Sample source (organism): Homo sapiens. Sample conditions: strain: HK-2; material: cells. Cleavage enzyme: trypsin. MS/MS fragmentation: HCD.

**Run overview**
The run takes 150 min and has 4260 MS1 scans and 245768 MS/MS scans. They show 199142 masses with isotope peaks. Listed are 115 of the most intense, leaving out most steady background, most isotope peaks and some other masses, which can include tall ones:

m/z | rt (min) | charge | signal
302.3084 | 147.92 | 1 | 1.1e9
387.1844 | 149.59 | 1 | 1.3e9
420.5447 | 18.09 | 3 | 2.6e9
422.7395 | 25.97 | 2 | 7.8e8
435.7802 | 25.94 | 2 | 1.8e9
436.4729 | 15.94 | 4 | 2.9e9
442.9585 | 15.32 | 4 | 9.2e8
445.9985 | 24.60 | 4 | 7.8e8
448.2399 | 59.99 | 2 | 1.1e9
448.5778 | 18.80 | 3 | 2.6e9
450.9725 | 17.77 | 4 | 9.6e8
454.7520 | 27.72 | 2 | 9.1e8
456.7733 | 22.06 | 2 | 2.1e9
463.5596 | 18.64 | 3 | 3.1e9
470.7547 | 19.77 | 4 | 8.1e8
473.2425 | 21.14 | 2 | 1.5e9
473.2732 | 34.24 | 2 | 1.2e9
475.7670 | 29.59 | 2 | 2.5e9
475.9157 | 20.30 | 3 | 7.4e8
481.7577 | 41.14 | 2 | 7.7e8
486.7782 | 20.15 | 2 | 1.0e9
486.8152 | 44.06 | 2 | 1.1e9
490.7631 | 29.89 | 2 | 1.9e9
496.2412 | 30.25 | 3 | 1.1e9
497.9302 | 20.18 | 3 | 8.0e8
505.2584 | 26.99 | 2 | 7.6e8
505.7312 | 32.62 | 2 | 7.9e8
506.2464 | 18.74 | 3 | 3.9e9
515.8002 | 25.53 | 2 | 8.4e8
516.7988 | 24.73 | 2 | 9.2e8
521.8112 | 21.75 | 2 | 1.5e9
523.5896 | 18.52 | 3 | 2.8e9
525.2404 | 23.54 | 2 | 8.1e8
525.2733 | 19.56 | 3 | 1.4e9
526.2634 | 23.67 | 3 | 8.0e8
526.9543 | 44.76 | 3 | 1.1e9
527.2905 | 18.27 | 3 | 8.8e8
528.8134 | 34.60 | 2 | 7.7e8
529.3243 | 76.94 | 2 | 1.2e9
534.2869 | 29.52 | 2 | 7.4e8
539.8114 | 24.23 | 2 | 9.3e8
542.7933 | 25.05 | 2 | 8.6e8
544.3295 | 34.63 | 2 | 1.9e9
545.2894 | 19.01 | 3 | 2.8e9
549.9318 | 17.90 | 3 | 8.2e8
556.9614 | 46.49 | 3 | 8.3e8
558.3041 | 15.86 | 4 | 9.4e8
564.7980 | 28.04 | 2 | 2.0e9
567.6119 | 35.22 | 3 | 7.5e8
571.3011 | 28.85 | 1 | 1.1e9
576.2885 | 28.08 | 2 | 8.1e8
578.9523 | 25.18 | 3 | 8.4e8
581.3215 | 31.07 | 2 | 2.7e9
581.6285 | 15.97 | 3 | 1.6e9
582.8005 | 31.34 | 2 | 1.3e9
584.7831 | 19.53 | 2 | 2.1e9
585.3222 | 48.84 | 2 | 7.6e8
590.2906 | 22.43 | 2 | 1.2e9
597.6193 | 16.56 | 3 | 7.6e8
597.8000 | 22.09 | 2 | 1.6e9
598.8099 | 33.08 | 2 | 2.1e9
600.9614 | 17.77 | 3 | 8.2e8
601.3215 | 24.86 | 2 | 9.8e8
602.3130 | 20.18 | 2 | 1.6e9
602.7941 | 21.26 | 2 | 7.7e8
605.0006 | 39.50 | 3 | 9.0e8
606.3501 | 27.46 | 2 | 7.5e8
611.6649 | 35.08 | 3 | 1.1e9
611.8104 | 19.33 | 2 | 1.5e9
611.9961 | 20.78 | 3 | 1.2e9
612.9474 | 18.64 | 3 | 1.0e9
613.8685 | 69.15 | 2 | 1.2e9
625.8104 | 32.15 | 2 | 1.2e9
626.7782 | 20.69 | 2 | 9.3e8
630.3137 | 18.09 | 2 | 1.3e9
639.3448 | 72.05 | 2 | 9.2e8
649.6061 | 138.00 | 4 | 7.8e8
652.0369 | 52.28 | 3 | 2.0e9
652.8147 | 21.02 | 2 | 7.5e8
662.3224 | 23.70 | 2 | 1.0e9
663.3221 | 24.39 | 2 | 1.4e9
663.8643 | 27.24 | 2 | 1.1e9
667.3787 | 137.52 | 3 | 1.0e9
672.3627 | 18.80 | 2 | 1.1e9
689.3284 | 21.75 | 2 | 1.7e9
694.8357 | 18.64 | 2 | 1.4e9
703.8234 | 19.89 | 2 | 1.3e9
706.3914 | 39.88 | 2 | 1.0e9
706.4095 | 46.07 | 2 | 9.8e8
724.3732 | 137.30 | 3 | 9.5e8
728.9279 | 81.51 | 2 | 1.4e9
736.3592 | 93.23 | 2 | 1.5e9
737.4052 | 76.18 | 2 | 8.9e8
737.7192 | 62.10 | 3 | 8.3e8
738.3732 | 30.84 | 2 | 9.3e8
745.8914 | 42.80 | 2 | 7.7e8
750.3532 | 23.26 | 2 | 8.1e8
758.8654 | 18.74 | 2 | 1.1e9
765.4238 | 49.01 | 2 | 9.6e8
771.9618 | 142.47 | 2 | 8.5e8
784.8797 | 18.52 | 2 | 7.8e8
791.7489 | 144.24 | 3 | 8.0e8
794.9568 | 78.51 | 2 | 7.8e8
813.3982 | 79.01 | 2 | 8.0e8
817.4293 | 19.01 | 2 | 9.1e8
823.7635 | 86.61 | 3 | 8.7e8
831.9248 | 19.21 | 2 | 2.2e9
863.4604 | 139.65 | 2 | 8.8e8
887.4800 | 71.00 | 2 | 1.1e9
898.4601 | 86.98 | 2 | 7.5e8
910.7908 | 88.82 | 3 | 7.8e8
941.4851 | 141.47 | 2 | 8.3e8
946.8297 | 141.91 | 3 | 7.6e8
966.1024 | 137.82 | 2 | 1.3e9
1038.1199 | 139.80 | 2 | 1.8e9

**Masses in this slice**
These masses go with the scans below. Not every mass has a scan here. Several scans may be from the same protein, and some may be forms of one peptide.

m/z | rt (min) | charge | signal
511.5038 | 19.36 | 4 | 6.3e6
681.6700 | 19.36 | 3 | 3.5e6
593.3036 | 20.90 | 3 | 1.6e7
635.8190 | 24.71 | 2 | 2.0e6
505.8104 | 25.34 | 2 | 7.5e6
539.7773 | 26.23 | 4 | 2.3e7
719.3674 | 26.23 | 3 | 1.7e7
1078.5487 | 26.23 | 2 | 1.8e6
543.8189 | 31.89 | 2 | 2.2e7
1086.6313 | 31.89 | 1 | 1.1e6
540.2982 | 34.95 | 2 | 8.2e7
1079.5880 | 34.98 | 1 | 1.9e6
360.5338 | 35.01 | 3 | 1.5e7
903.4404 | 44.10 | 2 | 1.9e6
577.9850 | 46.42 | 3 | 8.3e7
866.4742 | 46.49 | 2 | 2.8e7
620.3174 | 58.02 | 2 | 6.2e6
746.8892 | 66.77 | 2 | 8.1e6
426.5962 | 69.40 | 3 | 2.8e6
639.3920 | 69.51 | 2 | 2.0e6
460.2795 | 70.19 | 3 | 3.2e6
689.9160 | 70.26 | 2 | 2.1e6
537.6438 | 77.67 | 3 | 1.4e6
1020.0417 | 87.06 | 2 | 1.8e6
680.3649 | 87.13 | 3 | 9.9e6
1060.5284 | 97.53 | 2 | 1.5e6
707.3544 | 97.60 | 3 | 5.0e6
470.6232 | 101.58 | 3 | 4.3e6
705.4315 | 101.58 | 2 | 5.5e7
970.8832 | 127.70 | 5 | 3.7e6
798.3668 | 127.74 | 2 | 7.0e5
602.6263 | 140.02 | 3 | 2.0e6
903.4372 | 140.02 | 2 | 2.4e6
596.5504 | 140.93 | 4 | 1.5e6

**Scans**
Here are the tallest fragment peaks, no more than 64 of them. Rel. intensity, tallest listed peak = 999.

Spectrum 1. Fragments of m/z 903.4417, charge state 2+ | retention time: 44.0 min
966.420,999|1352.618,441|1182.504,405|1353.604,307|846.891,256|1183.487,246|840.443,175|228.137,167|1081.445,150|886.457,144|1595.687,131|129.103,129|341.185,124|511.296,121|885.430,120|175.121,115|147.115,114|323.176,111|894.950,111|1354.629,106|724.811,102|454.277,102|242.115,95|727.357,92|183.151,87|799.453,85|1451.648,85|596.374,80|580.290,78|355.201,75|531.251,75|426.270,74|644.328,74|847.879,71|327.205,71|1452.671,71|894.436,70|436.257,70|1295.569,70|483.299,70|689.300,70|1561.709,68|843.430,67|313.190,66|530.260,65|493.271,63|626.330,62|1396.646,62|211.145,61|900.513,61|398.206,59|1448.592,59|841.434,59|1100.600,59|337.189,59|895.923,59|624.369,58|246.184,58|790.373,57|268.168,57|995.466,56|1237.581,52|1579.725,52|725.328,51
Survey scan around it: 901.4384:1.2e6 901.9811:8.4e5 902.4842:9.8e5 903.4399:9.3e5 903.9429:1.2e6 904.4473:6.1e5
Interpretation: LPGSVGITDPC(cam)ESGNFR (very strong)
From: Interleukin enhancer-binding factor 2 (ILF2, Q12905)
Peak assignments:
175.121: y_1
580.290: y_5
966.420: y_8
1081.445: y_9
1182.504: y_10
1295.569: y_11
1451.648: y_13
1595.687: y_15
846.891: y_16++
211.145: b_2
268.168: b_3
355.201: b_4
454.277: b_5
511.296: b_6
624.369: b_7
840.443: b_9
337.189: b_4-H2O
436.257: b_5-H2O
493.271: b_6-H2O
1352.618: b_14-H2O
183.151: a_2
327.205: a_4
483.299: a_6
894.436: parent-H2O++
242.115: int PGS
341.185: int PGSV
398.206: int PGSVG

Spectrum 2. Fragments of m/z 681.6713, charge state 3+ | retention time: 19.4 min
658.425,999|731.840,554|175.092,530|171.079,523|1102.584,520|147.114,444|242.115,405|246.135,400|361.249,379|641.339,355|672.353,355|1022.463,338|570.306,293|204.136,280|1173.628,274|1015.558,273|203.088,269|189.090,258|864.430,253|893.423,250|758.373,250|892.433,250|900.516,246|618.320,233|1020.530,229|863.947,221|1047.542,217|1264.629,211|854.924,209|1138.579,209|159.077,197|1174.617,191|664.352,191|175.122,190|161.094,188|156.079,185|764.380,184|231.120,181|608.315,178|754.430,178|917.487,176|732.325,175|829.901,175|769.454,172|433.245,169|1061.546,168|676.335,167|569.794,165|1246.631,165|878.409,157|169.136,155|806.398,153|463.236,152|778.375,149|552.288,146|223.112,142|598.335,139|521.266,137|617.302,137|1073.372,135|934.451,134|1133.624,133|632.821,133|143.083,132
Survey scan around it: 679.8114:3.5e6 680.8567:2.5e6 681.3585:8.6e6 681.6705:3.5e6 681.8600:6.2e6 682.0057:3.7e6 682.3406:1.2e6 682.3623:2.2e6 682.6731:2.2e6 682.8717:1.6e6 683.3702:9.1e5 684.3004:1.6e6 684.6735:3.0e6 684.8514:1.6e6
Interpretation: C(cam)LTLHNNEGSYLAHTQGK (strong)
From: Splicing factor 3A subunit 2 (SF3A2, Q15428)
Peak assignments:
147.114: y_1
204.136: y_2
433.245: y_4
570.306: y_5
641.339: y_6
754.430: y_7
917.487: y_8
1061.546: y_10
778.375: y_14++

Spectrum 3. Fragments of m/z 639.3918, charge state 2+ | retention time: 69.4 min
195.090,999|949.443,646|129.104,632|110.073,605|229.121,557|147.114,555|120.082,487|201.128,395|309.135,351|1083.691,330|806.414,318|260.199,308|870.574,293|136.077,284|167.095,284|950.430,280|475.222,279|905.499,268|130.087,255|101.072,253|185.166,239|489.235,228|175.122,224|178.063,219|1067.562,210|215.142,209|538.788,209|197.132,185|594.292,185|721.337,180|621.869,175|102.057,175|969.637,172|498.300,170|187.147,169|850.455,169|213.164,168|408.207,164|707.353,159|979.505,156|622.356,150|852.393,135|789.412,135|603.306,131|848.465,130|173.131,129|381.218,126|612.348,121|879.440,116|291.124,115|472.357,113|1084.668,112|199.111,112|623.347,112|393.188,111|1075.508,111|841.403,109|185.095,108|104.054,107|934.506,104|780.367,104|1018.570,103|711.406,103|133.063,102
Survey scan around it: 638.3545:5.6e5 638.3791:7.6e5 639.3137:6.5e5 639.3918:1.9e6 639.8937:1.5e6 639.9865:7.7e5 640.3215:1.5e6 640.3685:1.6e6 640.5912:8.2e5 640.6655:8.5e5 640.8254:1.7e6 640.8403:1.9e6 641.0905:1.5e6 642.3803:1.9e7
Interpretation: GHNVADLVVILK (very strong)
From: Interleukin enhancer-binding factor 2 (ILF2, Q12905)
Peak assignments:
147.114: y_1
260.199: y_2
472.357: y_4
870.574: y_8
969.637: y_9
1083.691: y_10
195.090: b_2
309.135: b_3
408.207: b_4
707.353: b_7
806.414: b_8
905.499: b_9
1018.570: b_10
129.104: y_1-H2O
130.087: y_1-NH3
291.124: b_3-H2O
167.095: a_2
110.073: H immonium

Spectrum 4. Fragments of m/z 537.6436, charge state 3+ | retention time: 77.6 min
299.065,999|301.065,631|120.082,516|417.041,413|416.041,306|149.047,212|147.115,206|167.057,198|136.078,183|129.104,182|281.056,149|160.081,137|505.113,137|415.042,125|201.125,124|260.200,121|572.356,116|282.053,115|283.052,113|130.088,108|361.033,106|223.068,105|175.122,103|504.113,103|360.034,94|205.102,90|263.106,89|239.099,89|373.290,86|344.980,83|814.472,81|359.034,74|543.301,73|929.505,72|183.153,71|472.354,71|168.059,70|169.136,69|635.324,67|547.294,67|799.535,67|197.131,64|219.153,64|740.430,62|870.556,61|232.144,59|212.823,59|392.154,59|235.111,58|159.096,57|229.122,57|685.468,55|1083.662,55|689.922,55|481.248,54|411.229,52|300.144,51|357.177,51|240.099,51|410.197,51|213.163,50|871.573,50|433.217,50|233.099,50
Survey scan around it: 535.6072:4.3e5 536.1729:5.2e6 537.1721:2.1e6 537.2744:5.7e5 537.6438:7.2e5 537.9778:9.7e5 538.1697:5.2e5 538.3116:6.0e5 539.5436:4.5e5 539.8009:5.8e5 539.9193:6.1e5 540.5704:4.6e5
Against scan 3, the neutral mass is about 333.14 Da heavier. Shared peaks include that scan's y_1, y_2, y_4 and y_8.
Interpretation: MTTGHNVADLVVILK (strong)
From: Interleukin enhancer-binding factor 2 (ILF2, Q12905)
Peak assignments:
147.115: y_1
260.200: y_2
373.290: y_3
472.354: y_4
799.535: y_7
870.556: y_8
1083.662: y_10
689.922: y_13++
740.430: y_14++
233.099: b_2
129.104: y_1-H2O
130.088: y_1-NH3
205.102: a_2

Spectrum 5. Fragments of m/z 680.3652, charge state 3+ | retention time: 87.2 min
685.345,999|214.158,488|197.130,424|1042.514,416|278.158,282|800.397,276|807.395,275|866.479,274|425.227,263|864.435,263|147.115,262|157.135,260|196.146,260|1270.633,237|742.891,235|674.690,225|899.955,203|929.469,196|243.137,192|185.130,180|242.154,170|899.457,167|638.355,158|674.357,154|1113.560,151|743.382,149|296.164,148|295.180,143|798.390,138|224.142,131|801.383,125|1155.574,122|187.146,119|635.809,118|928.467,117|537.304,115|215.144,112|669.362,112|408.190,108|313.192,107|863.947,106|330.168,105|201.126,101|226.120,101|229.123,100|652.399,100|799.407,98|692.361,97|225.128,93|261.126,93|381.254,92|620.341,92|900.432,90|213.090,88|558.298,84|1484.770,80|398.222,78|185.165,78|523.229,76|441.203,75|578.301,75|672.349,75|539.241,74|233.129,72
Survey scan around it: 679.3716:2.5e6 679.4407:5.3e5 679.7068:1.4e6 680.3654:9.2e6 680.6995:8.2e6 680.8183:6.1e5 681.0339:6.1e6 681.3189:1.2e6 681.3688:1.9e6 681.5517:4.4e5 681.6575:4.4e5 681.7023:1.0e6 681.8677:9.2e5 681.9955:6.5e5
Interpretation: QLALETIDINKDPYFMK (very strong)
From: Splicing factor 3A subunit 2 (SF3A2, Q15428)
Peak assignments:
147.115: y_1
278.158: y_2
425.227: y_3
685.345: y_5
928.467: y_7
1042.514: y_8
1155.574: y_9
578.301: y_9++
1270.633: y_10
635.809: y_10++
692.361: y_11++
1484.770: y_12
742.891: y_12++
807.395: y_13++
863.947: y_14++
899.457: y_15++
242.154: b_2
313.192: b_3
620.341: b_11++
261.126: y_2-NH3
408.190: y_3-NH3
798.390: y_13-H2O++
224.142: b_2-H2O
225.128: b_2-NH3
295.180: b_3-H2O
296.164: b_3-NH3
537.304: b_5-H2O
638.355: b_6-H2O
866.479: b_8-H2O
669.362: b_12-NH3++
799.407: b_14-NH3++
214.158: a_2
674.357: parent-H2O+++
674.690: parent-NH3+++
157.135: int LA-CO
185.130: int LA
201.126: int ID-CO
213.090: int DP
229.123: int ID
243.137: int LE
330.168: int TID
539.241: int PYFM
899.955: y_15++ isotope

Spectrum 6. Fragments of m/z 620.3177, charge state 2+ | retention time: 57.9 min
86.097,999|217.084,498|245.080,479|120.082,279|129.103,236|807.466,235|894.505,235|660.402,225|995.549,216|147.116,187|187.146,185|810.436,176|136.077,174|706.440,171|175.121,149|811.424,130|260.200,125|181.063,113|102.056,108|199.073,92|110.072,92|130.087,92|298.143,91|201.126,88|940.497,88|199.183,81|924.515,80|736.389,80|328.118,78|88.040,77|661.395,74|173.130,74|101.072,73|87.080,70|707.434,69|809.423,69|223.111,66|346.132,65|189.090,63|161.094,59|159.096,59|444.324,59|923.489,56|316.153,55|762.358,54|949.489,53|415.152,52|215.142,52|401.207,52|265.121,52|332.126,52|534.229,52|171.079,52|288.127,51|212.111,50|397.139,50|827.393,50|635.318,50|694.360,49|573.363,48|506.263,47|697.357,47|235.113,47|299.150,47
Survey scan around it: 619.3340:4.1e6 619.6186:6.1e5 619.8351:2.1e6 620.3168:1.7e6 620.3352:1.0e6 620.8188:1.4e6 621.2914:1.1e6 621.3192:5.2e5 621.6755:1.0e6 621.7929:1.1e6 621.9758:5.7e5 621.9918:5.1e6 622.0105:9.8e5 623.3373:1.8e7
Interpretation: DETSFSEALLK (very strong)
From: Interleukin enhancer-binding factor 2 (ILF2, Q12905)
Peak assignments:
147.116: y_1
260.200: y_2
444.324: y_4
573.363: y_5
660.402: y_6
807.466: y_7
894.505: y_8
995.549: y_9
245.080: b_2
346.132: b_3
129.103: y_1-H2O
130.087: y_1-NH3
328.118: b_3-H2O
415.152: b_4-H2O
88.040: a_1
217.084: a_2
161.094: int TS-CO
171.079: int TS-H2O
189.090: int TS
401.207: int SEAL
86.097: L/I immonium
102.056: E immonium
120.082: F immonium

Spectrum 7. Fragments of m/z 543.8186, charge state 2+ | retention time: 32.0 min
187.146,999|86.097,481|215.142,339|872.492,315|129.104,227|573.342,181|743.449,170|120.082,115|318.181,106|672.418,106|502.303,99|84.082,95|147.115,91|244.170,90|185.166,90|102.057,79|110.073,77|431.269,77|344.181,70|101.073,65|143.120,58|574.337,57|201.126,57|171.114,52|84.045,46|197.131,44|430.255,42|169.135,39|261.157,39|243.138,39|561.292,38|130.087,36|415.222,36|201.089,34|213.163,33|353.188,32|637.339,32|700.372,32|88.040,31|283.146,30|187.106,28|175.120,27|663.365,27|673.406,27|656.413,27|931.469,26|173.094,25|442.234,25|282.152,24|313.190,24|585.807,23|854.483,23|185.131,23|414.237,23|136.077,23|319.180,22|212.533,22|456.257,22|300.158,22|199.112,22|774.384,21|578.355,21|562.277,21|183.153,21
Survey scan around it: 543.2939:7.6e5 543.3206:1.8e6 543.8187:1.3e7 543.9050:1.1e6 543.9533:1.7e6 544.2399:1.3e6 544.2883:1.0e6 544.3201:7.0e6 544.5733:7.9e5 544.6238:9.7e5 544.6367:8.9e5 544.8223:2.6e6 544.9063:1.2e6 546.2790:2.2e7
Interpretation: TLEAVAALGNK (very strong)
From: Interleukin enhancer-binding factor 2 (ILF2, Q12905)
Peak assignments:
147.115: y_1
261.157: y_2
318.181: y_3
431.269: y_4
502.303: y_5
573.342: y_6
672.418: y_7
743.449: y_8
872.492: y_9
215.142: b_2
344.181: b_3
415.222: b_4
129.104: y_1-H2O
130.087: y_1-NH3
414.237: y_4-NH3
243.138: y_5-NH3++
854.483: y_9-H2O
197.131: b_2-H2O
187.146: a_2
143.120: int AV-CO
171.114: int AV
173.094: int EA-CO
185.131: int AL
201.089: int EA
300.158: int EAV
313.190: int AVAA
84.045: E-H2O immonium
84.082: K-NH3 immonium
86.097: L/I immonium
102.057: E immonium

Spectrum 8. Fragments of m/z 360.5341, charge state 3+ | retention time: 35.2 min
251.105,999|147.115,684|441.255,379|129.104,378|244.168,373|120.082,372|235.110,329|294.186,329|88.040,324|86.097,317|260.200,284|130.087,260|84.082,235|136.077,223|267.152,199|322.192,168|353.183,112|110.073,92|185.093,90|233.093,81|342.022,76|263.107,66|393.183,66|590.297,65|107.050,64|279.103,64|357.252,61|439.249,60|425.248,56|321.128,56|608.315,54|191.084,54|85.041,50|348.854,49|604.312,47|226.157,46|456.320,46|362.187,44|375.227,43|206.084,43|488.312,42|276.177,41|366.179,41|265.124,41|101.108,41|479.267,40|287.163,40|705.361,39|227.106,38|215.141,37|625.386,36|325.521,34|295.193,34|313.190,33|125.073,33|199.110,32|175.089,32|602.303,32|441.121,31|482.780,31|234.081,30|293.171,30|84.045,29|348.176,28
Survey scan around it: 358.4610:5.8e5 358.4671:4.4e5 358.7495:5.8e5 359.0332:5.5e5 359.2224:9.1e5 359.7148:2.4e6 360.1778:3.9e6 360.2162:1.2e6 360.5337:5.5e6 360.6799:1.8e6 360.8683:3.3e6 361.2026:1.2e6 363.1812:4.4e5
Interpretation: DPELHLDIK (very strong)
From: Interleukin enhancer-binding factor 2 (ILF2, Q12905)
Peak assignments:
147.115: y_1
260.200: y_2
375.227: y_3
488.312: y_4
313.190: y_5++
482.780: y_8++
322.192: y_8+++
705.361: b_6
353.183: b_6++
129.104: y_1-H2O
130.087: y_1-NH3
425.248: y_7-H2O++
88.040: a_1
185.093: a_2
366.179: int HLD
479.267: int LHLD
84.045: E-H2O immonium
84.082: K-NH3 immonium
86.097: L/I immonium
101.108: K immonium
110.073: H immonium

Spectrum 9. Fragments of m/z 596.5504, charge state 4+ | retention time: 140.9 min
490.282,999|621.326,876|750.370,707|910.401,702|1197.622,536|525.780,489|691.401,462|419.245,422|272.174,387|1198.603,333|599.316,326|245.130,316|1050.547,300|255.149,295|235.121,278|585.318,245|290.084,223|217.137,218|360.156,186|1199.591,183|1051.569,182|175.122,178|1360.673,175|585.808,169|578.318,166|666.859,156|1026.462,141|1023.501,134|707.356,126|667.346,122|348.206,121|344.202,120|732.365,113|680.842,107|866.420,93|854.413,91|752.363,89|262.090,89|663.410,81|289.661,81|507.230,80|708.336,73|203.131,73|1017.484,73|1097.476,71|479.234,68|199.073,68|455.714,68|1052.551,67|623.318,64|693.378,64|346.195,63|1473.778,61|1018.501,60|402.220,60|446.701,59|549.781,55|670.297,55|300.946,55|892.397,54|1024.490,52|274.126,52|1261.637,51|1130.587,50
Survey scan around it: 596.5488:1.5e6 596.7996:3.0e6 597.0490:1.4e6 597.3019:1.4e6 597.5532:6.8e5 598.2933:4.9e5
Interpretation: PFVPHIPFDFYLC(cam)EMAFPR (very strong)
From: Interleukin enhancer-binding factor 2 (ILF2, Q12905)
Peak assignments:
175.122: y_1
272.174: y_2
419.245: y_3
490.282: y_4
621.326: y_5
750.370: y_6
910.401: y_7
245.130: b_2
344.202: b_3
578.318: b_5
289.661: b_5++
691.401: b_6
1050.547: b_9
525.780: b_9++
1197.622: b_10
599.316: b_10++
1360.673: b_11
680.842: b_11++
1473.778: b_12
255.149: y_2-NH3
402.220: y_3-NH3
732.365: y_6-H2O
892.397: y_7-H2O
446.701: y_7-H2O++
217.137: a_2
663.410: a_6
235.121: int PH
262.090: int C(cam)E-CO
274.126: int LC(cam)
290.084: int C(cam)E
348.206: int PHI
507.230: int PFDF
670.297: int PFDFY
707.356: int PHIPFD

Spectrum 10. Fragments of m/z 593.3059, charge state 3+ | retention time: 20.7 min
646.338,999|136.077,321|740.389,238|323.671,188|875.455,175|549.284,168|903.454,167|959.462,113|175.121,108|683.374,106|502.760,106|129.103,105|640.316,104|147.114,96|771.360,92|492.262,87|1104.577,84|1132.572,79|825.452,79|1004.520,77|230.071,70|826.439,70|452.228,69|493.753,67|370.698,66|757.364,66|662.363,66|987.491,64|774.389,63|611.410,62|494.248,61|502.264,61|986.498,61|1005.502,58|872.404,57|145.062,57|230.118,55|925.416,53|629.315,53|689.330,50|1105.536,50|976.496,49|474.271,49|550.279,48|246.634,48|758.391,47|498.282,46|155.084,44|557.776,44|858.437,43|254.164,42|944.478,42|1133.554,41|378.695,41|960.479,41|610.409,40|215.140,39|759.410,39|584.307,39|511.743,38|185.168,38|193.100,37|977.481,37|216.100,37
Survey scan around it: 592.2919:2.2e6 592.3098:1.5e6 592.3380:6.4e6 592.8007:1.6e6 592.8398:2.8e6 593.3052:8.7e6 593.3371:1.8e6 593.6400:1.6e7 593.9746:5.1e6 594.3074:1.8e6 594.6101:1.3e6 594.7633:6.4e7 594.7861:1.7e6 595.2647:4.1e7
Interpretation: RPPFGQGYTQPGPGYR (very strong)
From: Protein TFG (TFG, Q92734)
Peak assignments:
175.121: y_1
492.262: y_4
246.634: y_4++
549.284: y_5
646.338: y_6
323.671: y_6++
774.389: y_7
875.455: y_8
254.164: b_2
498.282: b_4
683.374: b_6
740.389: b_7
370.698: b_7++
903.454: b_8
452.228: b_8++
502.760: b_9++
1132.572: b_10
629.315: y_6-NH3
757.364: y_7-NH3
986.498: b_9-H2O
987.491: b_9-NH3
493.753: b_9-H2O++
494.248: b_9-NH3++
557.776: b_10-H2O++
155.084: int PG
136.077: Y immonium

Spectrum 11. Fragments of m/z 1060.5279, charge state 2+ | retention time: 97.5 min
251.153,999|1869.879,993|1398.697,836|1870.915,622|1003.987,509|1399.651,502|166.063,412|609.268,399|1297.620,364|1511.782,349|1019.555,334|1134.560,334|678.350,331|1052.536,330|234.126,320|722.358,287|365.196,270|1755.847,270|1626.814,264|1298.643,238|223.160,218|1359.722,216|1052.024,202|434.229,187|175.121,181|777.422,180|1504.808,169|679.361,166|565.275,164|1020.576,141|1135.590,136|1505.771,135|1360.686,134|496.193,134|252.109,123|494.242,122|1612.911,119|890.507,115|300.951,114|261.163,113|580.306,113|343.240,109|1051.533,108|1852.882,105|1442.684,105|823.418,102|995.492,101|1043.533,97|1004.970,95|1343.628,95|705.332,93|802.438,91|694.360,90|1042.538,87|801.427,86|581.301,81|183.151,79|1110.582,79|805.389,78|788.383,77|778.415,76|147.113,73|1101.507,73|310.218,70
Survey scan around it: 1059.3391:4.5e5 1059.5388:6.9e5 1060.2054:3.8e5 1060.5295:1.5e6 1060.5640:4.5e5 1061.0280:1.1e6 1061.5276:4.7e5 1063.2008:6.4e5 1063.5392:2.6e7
Interpretation: IHNEDITYDELVLMMQR (very strong)
From: Protein TFG (TFG, Q92734)
Peak assignments:
175.121: y_1
434.229: y_3
565.275: y_4
678.350: y_5
777.422: y_6
890.507: y_7
1019.555: y_8
1134.560: y_9
1297.620: y_10
1398.697: y_11
1511.782: y_12
1626.814: y_13
1755.847: y_14
1869.879: y_15
1003.987: y_16++
251.153: b_2
365.196: b_3
494.242: b_4
609.268: b_5
722.358: b_6
823.418: b_7
1101.507: b_9
1343.628: b_11
1442.684: b_12
1852.882: y_15-NH3
705.332: b_6-NH3
805.389: b_7-H2O
223.160: a_2
694.360: a_6
1051.533: parent-H2O++
1052.024: parent-NH3++

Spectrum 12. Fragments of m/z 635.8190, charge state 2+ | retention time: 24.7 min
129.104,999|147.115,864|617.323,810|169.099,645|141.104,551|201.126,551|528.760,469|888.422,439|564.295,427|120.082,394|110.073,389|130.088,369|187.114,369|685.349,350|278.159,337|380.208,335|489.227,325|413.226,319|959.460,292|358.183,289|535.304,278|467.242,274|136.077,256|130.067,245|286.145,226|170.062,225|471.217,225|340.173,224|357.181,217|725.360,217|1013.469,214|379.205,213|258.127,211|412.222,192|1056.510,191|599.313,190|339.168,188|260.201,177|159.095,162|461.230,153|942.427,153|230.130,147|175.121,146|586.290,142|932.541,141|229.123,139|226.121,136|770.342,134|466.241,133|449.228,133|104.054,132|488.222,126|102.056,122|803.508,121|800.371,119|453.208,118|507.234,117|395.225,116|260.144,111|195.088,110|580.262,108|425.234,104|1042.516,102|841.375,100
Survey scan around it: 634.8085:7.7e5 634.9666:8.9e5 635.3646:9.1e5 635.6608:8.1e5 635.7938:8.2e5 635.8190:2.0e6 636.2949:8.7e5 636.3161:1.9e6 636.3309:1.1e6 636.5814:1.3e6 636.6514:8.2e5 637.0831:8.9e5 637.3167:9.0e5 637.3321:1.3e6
Against scan 5, this peptide measures about 768.45 Da lighter. The peaks in common include that scan's y_1, y_2, y_3, y_5 and y_8.
Interpretation: DINKDPYFMK (very strong)
From: Splicing factor 3A subunit 2 (SF3A2, Q15428)
Peak assignments:
147.115: y_1
278.159: y_2
425.234: y_3
685.349: y_5
800.371: y_6
1042.516: y_8
229.123: b_2
586.290: b_5
129.104: y_1-H2O
130.088: y_1-NH3
201.126: a_2
104.054: M immonium
120.082: F immonium
136.077: Y immonium

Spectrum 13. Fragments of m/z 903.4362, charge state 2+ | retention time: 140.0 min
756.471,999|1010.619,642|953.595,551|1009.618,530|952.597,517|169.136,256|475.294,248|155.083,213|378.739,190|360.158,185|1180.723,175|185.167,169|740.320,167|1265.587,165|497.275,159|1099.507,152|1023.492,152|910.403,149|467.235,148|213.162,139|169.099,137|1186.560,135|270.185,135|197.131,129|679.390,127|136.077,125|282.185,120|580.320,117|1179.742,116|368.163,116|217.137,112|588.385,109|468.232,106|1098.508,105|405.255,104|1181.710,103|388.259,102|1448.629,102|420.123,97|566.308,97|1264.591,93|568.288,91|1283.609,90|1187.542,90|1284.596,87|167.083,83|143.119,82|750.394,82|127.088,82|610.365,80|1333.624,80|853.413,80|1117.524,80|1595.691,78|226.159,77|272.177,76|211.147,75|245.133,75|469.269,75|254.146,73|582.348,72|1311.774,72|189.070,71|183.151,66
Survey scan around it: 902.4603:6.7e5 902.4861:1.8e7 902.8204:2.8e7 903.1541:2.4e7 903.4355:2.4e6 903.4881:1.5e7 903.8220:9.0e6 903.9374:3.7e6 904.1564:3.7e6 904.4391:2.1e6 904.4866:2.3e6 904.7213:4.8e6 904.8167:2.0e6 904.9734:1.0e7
Interpretation: IPFDFYLC(cam)EMAFPR (strong)
From: Interleukin enhancer-binding factor 2 (ILF2, Q12905)
Peak assignments:
272.177: y_2
910.403: y_7
1023.492: y_8
1186.560: y_9
1333.624: y_10
1448.629: y_11
1595.691: y_12
211.147: b_2
183.151: a_2
136.077: Y immonium

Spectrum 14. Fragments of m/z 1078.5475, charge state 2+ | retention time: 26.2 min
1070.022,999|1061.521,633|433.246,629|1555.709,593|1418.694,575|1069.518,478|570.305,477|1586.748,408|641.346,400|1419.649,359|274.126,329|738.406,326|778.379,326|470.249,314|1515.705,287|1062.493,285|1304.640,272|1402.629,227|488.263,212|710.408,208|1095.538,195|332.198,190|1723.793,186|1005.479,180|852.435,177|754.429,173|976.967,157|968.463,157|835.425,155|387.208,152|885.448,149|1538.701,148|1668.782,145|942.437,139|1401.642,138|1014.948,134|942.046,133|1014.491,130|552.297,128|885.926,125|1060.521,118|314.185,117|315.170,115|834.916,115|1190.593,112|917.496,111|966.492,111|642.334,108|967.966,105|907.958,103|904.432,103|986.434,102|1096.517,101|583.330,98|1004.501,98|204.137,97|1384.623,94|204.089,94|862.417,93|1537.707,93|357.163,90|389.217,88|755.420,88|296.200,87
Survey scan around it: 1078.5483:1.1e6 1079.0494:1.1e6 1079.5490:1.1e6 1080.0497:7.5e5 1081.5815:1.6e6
Relative to scan 2, the neutral mass is about 113.09 Da heavier. Recurring here: scan 2's y_2, y_4, y_5, y_6, y_7, y_8 and y_14++.
Interpretation: LC(cam)LTLHNNEGSYLAHTQGK (very strong)
From: Splicing factor 3A subunit 2 (SF3A2, Q15428)
Peak assignments:
204.137: y_2
332.198: y_3
433.246: y_4
570.305: y_5
641.346: y_6
754.429: y_7
917.496: y_8
1004.501: y_9
1061.521: y_10
1190.593: y_11
1304.640: y_12
1418.694: y_13
1555.709: y_14
778.379: y_14++
1668.782: y_15
834.916: y_15++
885.448: y_16++
274.126: b_2
387.208: b_3
488.263: b_4
738.406: b_6
852.435: b_7
966.492: b_8
1095.538: b_9
1402.629: b_12
1515.705: b_13
1586.748: b_14
1723.793: b_15
862.417: b_15++
976.967: b_17++
1005.479: b_18++
314.185: y_3-H2O
315.170: y_3-NH3
552.297: y_5-H2O
1401.642: y_13-NH3
1537.707: y_14-H2O
1538.701: y_14-NH3
470.249: b_4-H2O
583.330: b_5-H2O
835.425: b_7-NH3
1384.623: b_12-H2O
904.432: b_16-NH3++
967.966: b_17-H2O++
968.463: b_17-NH3++
710.408: a_6
1069.518: parent-H2O++
1070.022: parent-NH3++

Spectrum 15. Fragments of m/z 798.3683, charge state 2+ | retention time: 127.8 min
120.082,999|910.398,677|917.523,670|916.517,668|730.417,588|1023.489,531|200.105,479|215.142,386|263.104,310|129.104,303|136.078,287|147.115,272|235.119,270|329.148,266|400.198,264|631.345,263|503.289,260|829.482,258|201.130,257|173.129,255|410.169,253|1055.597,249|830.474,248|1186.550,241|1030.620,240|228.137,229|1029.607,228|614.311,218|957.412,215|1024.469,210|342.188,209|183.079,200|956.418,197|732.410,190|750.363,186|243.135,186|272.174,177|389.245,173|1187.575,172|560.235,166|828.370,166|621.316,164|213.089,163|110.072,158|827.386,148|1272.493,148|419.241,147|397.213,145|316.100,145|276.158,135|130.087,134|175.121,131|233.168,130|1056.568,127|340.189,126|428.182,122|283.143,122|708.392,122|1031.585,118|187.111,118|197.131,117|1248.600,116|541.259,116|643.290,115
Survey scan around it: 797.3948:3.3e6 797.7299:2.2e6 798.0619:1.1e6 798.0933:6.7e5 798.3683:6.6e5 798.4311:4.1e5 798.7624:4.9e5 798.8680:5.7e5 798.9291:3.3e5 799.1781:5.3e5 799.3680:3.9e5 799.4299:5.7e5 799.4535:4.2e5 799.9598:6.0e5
Compared with scan 13, this peptide measures about 210.14 Da lighter. The peaks in common include scan 13's y_2, y_7, y_8 and y_9.
Interpretation: FDFYLC(cam)EMAFPR (very strong)
From: Interleukin enhancer-binding factor 2 (ILF2, Q12905)
Peak assignments:
175.121: y_1
272.174: y_2
419.241: y_3
621.316: y_5
750.363: y_6
910.398: y_7
1023.489: y_8
1186.550: y_9
263.104: b_2
410.169: b_3
120.082: F immonium
136.078: Y immonium

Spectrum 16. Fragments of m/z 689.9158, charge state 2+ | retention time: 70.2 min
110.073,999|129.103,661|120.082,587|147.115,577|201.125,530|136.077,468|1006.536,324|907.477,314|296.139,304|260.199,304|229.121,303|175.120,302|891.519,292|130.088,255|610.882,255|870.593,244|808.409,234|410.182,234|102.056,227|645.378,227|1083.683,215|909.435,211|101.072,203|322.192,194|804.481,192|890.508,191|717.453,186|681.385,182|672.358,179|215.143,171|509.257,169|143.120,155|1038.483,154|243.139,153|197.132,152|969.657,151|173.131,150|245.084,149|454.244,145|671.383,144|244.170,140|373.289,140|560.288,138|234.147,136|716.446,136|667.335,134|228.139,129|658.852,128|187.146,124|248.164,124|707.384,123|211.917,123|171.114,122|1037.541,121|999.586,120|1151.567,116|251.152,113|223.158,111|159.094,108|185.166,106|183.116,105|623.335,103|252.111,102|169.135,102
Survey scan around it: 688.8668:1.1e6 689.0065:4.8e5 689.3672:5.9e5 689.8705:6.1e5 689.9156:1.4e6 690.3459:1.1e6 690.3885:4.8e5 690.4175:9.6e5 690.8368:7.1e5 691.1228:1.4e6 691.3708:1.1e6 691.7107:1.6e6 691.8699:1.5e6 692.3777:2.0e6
Relative to scan 3, the neutral mass is about 101.05 Da heavier. Recurring here: that scan's y_1, y_2, y_8, y_9 and y_10. Moved by the same mass: that scan's b_2 to 296.139 (b_3 here), b_3 to 410.182 (b_4 here), b_4 to 509.257 (b_5 here), b_7 to 808.409 (b_8 here), b_8 to 907.477 (b_9 here).
Interpretation: TGHNVADLVVILK (very strong)
From: Interleukin enhancer-binding factor 2 (ILF2, Q12905)
Peak assignments:
147.115: y_1
260.199: y_2
373.289: y_3
870.593: y_8
969.657: y_9
1083.683: y_10
610.882: y_11++
296.139: b_3
410.182: b_4
509.257: b_5
808.409: b_8
907.477: b_9
454.244: b_9++
1006.536: b_10
129.103: y_1-H2O
130.088: y_1-NH3
681.385: parent-NH3++
110.073: H immonium

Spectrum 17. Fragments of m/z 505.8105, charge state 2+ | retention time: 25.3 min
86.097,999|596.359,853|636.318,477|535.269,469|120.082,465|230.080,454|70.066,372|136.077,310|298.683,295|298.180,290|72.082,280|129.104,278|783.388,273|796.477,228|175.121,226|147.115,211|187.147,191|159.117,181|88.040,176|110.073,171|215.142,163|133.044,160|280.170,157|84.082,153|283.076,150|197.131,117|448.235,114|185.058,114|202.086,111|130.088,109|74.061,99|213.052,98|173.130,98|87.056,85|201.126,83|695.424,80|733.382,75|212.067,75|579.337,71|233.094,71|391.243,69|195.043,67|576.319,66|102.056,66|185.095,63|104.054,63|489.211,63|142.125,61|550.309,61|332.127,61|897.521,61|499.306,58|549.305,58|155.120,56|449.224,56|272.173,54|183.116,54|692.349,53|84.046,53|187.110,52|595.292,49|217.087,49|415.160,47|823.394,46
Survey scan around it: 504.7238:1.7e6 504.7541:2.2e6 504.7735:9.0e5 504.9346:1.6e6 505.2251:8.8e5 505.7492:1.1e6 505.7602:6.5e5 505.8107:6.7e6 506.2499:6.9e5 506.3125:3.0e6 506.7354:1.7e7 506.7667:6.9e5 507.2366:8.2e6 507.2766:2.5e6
Interpretation: ITTVPPNLR (very strong)
From: Interleukin enhancer-binding factor 2 (ILF2, Q12905)
Peak assignments:
175.121: y_1
499.306: y_4
596.359: y_5
298.683: y_5++
695.424: y_6
796.477: y_7
897.521: y_8
215.142: b_2
579.337: y_5-NH3
197.131: b_2-H2O
298.180: b_3-H2O
187.147: a_2
70.066: P immonium
72.082: V immonium
74.061: T immonium
86.097: L/I immonium
87.056: N immonium

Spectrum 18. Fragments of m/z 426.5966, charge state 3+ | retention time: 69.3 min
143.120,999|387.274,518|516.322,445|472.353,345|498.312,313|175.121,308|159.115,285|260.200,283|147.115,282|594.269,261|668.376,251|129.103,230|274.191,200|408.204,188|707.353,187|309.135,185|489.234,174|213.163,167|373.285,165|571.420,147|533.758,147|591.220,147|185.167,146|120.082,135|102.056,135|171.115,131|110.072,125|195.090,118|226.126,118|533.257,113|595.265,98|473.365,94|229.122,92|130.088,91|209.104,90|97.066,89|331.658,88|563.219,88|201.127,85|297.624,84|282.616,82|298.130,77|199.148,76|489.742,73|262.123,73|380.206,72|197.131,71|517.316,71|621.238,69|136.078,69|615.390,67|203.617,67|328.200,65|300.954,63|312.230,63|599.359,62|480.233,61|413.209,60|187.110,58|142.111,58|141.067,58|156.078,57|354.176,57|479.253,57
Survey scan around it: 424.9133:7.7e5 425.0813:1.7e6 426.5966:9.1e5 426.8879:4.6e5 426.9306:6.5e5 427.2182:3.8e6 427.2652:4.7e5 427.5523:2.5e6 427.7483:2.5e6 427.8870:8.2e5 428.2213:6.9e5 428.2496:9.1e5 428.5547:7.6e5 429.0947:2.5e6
The same neutral mass as scan 3, in a different charge state and at about the same time. Shared peaks include that scan's b_2, b_3, b_4, b_7, y_1, y_2 and y_4.
Interpretation: GHNVADLVVILK (very strong)
From: Interleukin enhancer-binding factor 2 (ILF2, Q12905)
Peak assignments:
147.115: y_1
260.200: y_2
373.285: y_3
472.353: y_4
571.420: y_5
195.090: b_2
309.135: b_3
408.204: b_4
594.269: b_6
707.353: b_7
354.176: b_7++
129.103: y_1-H2O
130.088: y_1-NH3
380.206: a_4
312.230: int LVV
110.072: H immonium

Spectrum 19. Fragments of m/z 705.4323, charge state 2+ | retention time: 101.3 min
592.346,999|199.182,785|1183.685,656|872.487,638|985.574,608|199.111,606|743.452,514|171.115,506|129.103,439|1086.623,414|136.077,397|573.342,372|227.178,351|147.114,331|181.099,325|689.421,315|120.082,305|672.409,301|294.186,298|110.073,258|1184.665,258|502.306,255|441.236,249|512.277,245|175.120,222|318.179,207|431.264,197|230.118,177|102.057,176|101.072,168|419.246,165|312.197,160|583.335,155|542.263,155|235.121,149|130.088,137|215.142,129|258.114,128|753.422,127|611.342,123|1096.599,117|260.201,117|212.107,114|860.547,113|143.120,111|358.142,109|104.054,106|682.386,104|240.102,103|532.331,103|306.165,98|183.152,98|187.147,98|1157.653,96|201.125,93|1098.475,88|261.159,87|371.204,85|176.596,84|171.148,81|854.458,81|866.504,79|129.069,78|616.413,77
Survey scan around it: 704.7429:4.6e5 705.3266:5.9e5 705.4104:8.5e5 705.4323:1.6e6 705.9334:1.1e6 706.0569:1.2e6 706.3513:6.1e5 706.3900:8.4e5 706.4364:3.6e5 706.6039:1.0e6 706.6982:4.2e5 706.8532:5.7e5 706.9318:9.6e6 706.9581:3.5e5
Compared with scan 7, this peptide measures about 323.23 Da heavier. Shared peaks include that scan's y_2, y_3, y_4, y_5, y_6, y_7, y_8 and y_9.
Interpretation: ILPTLEAVAALGNK (very strong)
From: Interleukin enhancer-binding factor 2 (ILF2, Q12905)
Peak assignments:
147.114: y_1
261.159: y_2
318.179: y_3
431.264: y_4
502.306: y_5
573.342: y_6
672.409: y_7
743.452: y_8
872.487: y_9
985.574: y_10
1086.623: y_11
1183.685: y_12
592.346: y_12++
227.178: b_2
129.103: y_1-H2O
130.088: y_1-NH3
583.335: y_12-H2O++
199.182: a_2
143.120: int AV-CO
171.115: int AV
181.099: int PT-H2O
187.147: int TL-CO
199.111: int PT
215.142: int TL
294.186: int LPT-H2O
312.197: int LPT
441.236: int PTLE
512.277: int PTLEA
611.342: int PTLEAV
102.057: E immonium

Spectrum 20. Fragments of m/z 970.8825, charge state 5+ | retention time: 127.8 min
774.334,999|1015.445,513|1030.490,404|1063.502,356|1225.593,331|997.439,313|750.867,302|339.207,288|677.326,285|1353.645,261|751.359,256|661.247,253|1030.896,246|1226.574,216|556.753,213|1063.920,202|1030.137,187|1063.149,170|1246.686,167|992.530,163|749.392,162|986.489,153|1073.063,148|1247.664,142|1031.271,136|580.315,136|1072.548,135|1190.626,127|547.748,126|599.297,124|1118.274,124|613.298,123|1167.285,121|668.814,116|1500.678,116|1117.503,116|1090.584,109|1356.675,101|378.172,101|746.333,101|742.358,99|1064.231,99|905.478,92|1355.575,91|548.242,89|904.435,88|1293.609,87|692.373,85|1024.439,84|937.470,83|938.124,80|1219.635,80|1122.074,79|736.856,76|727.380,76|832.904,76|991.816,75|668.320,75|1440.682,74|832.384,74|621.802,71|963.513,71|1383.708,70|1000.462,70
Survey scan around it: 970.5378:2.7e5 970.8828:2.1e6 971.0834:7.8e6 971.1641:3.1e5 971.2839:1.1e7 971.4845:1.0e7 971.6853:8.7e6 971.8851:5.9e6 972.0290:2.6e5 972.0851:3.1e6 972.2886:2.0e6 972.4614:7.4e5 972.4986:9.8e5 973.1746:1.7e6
Interpretation: unidentified

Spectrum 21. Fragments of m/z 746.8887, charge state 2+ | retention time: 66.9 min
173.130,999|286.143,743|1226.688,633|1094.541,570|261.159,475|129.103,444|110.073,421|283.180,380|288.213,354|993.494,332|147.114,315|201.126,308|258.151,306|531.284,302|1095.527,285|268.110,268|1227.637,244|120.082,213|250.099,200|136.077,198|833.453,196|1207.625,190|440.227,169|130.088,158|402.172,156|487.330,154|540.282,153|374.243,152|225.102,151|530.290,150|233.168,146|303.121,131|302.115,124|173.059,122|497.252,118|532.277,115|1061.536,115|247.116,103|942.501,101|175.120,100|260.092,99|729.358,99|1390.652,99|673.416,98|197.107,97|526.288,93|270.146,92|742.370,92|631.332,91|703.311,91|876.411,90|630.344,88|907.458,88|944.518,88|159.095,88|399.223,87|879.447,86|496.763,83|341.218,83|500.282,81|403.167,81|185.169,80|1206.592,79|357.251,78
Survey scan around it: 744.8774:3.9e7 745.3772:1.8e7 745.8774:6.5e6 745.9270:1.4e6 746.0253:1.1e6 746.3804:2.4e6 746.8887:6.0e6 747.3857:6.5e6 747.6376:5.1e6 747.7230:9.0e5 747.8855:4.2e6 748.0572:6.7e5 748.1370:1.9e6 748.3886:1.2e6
Interpretation: DGLLTC(cam)C(cam)SVLINK (very strong)
From: N(G),N(G)-dimethylarginine dimethylaminohydrolase 1 (DDAH1, O94760)
Peak assignments:
147.114: y_1
261.159: y_2
374.243: y_3
487.330: y_4
833.453: y_7
993.494: y_8
497.252: y_8++
1094.541: y_9
1207.625: y_10
173.059: b_2
286.143: b_3
399.223: b_4
500.282: b_5
129.103: y_1-H2O
130.088: y_1-NH3
258.151: a_3

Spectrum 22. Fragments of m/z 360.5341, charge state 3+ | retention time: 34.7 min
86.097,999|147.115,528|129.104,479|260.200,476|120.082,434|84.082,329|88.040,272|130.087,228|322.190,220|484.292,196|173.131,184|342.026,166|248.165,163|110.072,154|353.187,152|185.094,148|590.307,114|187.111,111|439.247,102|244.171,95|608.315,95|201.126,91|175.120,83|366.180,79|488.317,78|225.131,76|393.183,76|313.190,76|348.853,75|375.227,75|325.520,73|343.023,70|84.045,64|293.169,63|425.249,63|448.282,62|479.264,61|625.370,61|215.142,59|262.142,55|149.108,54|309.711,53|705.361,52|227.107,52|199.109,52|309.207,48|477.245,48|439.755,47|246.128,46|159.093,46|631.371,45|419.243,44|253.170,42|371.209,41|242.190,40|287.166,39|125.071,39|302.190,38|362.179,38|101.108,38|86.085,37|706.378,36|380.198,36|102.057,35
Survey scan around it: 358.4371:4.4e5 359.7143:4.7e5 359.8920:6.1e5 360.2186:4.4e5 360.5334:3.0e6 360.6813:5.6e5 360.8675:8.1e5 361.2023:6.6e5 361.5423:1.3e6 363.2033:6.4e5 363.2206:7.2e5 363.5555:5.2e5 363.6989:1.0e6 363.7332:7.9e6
Same precursor as scan 8 and at about the same time. Recurring here: scan 8's b_6, b_6++, y_1, y_2, y_3, y_4, y_5++ and y_8+++.
Interpretation: DPELHLDIK (very strong)
From: Interleukin enhancer-binding factor 2 (ILF2, Q12905)
Peak assignments:
147.115: y_1
260.200: y_2
375.227: y_3
488.317: y_4
625.370: y_5
313.190: y_5++
322.190: y_8+++
705.361: b_6
353.187: b_6++
129.104: y_1-H2O
130.087: y_1-NH3
242.190: y_2-H2O
425.249: y_7-H2O++
88.040: a_1
185.094: a_2
199.109: int PE-CO
227.107: int PE
366.180: int HLD
380.198: int ELH
479.264: int LHLD
84.045: E-H2O immonium
84.082: K-NH3 immonium
86.097: L/I immonium
101.108: K immonium
102.057: E immonium
110.072: H immonium

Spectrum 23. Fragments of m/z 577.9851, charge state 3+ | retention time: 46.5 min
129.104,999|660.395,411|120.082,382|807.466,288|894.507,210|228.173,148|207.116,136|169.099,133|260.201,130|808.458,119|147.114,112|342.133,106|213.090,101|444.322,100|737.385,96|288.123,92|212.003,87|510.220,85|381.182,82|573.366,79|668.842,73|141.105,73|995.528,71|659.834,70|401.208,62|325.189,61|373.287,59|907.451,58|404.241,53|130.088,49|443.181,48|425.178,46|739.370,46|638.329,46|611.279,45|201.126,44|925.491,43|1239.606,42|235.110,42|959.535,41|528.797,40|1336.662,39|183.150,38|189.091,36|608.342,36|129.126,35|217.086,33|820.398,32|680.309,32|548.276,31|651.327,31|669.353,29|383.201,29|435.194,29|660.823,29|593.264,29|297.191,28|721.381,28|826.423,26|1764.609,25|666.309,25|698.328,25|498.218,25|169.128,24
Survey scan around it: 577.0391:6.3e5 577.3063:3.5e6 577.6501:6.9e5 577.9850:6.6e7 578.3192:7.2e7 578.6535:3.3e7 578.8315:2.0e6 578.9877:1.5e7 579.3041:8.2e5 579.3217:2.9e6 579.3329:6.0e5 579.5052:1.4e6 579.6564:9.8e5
Compared with scan 6, the neutral mass is about 492.31 Da heavier. The peaks in common include scan 6's y_1, y_2, y_4, y_5, y_6, y_7, y_8 and y_9. Shifted by that mass: scan 6's b_2 to 737.385 (b_7 here).
Interpretation: VKPAPDETSFSEALLK (very strong)
From: Interleukin enhancer-binding factor 2 (ILF2, Q12905)
Peak assignments:
147.114: y_1
260.201: y_2
373.287: y_3
444.322: y_4
573.366: y_5
660.395: y_6
807.466: y_7
404.241: y_7++
894.507: y_8
995.528: y_9
1239.606: y_11
1336.662: y_12
668.842: y_12++
228.173: b_2
608.342: b_6
737.385: b_7
129.104: y_1-H2O
130.088: y_1-NH3
659.834: y_12-H2O++
907.451: b_9-H2O
141.105: int PA-CO
169.099: int PA
207.116: int SF-CO
213.090: int PD
217.086: int SE
235.110: int SF
288.123: int SEA
342.133: int PDE
381.182: int PAPD
401.208: int SEAL
435.194: int FSEA
443.181: int PDET
510.220: int PAPDE
120.082: F immonium

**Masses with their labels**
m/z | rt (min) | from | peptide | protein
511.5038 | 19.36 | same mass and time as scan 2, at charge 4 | C(cam)LTLHNNEGSYLAHTQGK | SF3A2
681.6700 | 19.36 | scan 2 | C(cam)LTLHNNEGSYLAHTQGK | SF3A2
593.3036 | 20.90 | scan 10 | RPPFGQGYTQPGPGYR | TFG
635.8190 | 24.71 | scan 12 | DINKDPYFMK | SF3A2
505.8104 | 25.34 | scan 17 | ITTVPPNLR | ILF2
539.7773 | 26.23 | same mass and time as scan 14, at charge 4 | LC(cam)LTLHNNEGSYLAHTQGK | SF3A2
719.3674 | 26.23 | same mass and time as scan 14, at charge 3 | LC(cam)LTLHNNEGSYLAHTQGK | SF3A2
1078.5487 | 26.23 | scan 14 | LC(cam)LTLHNNEGSYLAHTQGK | SF3A2
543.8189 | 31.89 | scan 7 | TLEAVAALGNK | ILF2
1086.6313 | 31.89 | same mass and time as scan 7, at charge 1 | TLEAVAALGNK | ILF2
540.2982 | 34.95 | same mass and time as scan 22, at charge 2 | DPELHLDIK | ILF2
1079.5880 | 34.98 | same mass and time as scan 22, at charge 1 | DPELHLDIK | ILF2
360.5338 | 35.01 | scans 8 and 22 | DPELHLDIK | ILF2
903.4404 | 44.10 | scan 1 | LPGSVGITDPC(cam)ESGNFR | ILF2
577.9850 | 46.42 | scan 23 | VKPAPDETSFSEALLK | ILF2
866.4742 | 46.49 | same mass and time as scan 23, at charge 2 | VKPAPDETSFSEALLK | ILF2
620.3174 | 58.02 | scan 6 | DETSFSEALLK | ILF2
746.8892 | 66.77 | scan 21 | DGLLTC(cam)C(cam)SVLINK | DDAH1
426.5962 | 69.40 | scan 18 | GHNVADLVVILK | ILF2
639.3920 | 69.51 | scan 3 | GHNVADLVVILK | ILF2
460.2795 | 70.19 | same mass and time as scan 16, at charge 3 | TGHNVADLVVILK | ILF2
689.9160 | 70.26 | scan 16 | TGHNVADLVVILK | ILF2
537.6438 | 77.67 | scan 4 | MTTGHNVADLVVILK | ILF2
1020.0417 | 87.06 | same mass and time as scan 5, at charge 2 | QLALETIDINKDPYFMK | SF3A2
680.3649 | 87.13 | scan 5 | QLALETIDINKDPYFMK | SF3A2
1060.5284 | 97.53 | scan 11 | IHNEDITYDELVLMMQR | TFG
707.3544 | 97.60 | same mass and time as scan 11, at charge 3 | IHNEDITYDELVLMMQR | TFG
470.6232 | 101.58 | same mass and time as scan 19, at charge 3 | ILPTLEAVAALGNK | ILF2
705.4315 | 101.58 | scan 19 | ILPTLEAVAALGNK | ILF2
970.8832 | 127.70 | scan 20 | unknown | -
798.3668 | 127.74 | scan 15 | FDFYLC(cam)EMAFPR | ILF2
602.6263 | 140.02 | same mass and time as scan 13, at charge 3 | IPFDFYLC(cam)EMAFPR | ILF2
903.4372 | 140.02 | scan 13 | IPFDFYLC(cam)EMAFPR | ILF2
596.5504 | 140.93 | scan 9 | PFVPHIPFDFYLC(cam)EMAFPR | ILF2

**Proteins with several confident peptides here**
- Scans 1, 3, 4, 6, 7, 8, 9, 13, 15, 16, 17, 18, 19, 22 and 23: 13 peptides of Interleukin enhancer-binding factor 2 (ILF2, Q12905). These scans cover residues 25-59, 113-141, 177-185, 188-196 and 281-297 of its 390 residues.
- Scans 2, 5, 12 and 14: 4 peptides of Splicing factor 3A subunit 2 (SF3A2, Q15428). These scans cover residues 32-48 and 58-76 of its 464 residues.
- Scans 10 and 11: 2 peptides of Protein TFG (TFG, Q92734). These scans cover residues 26-42 and 385-400 of its 400 residues.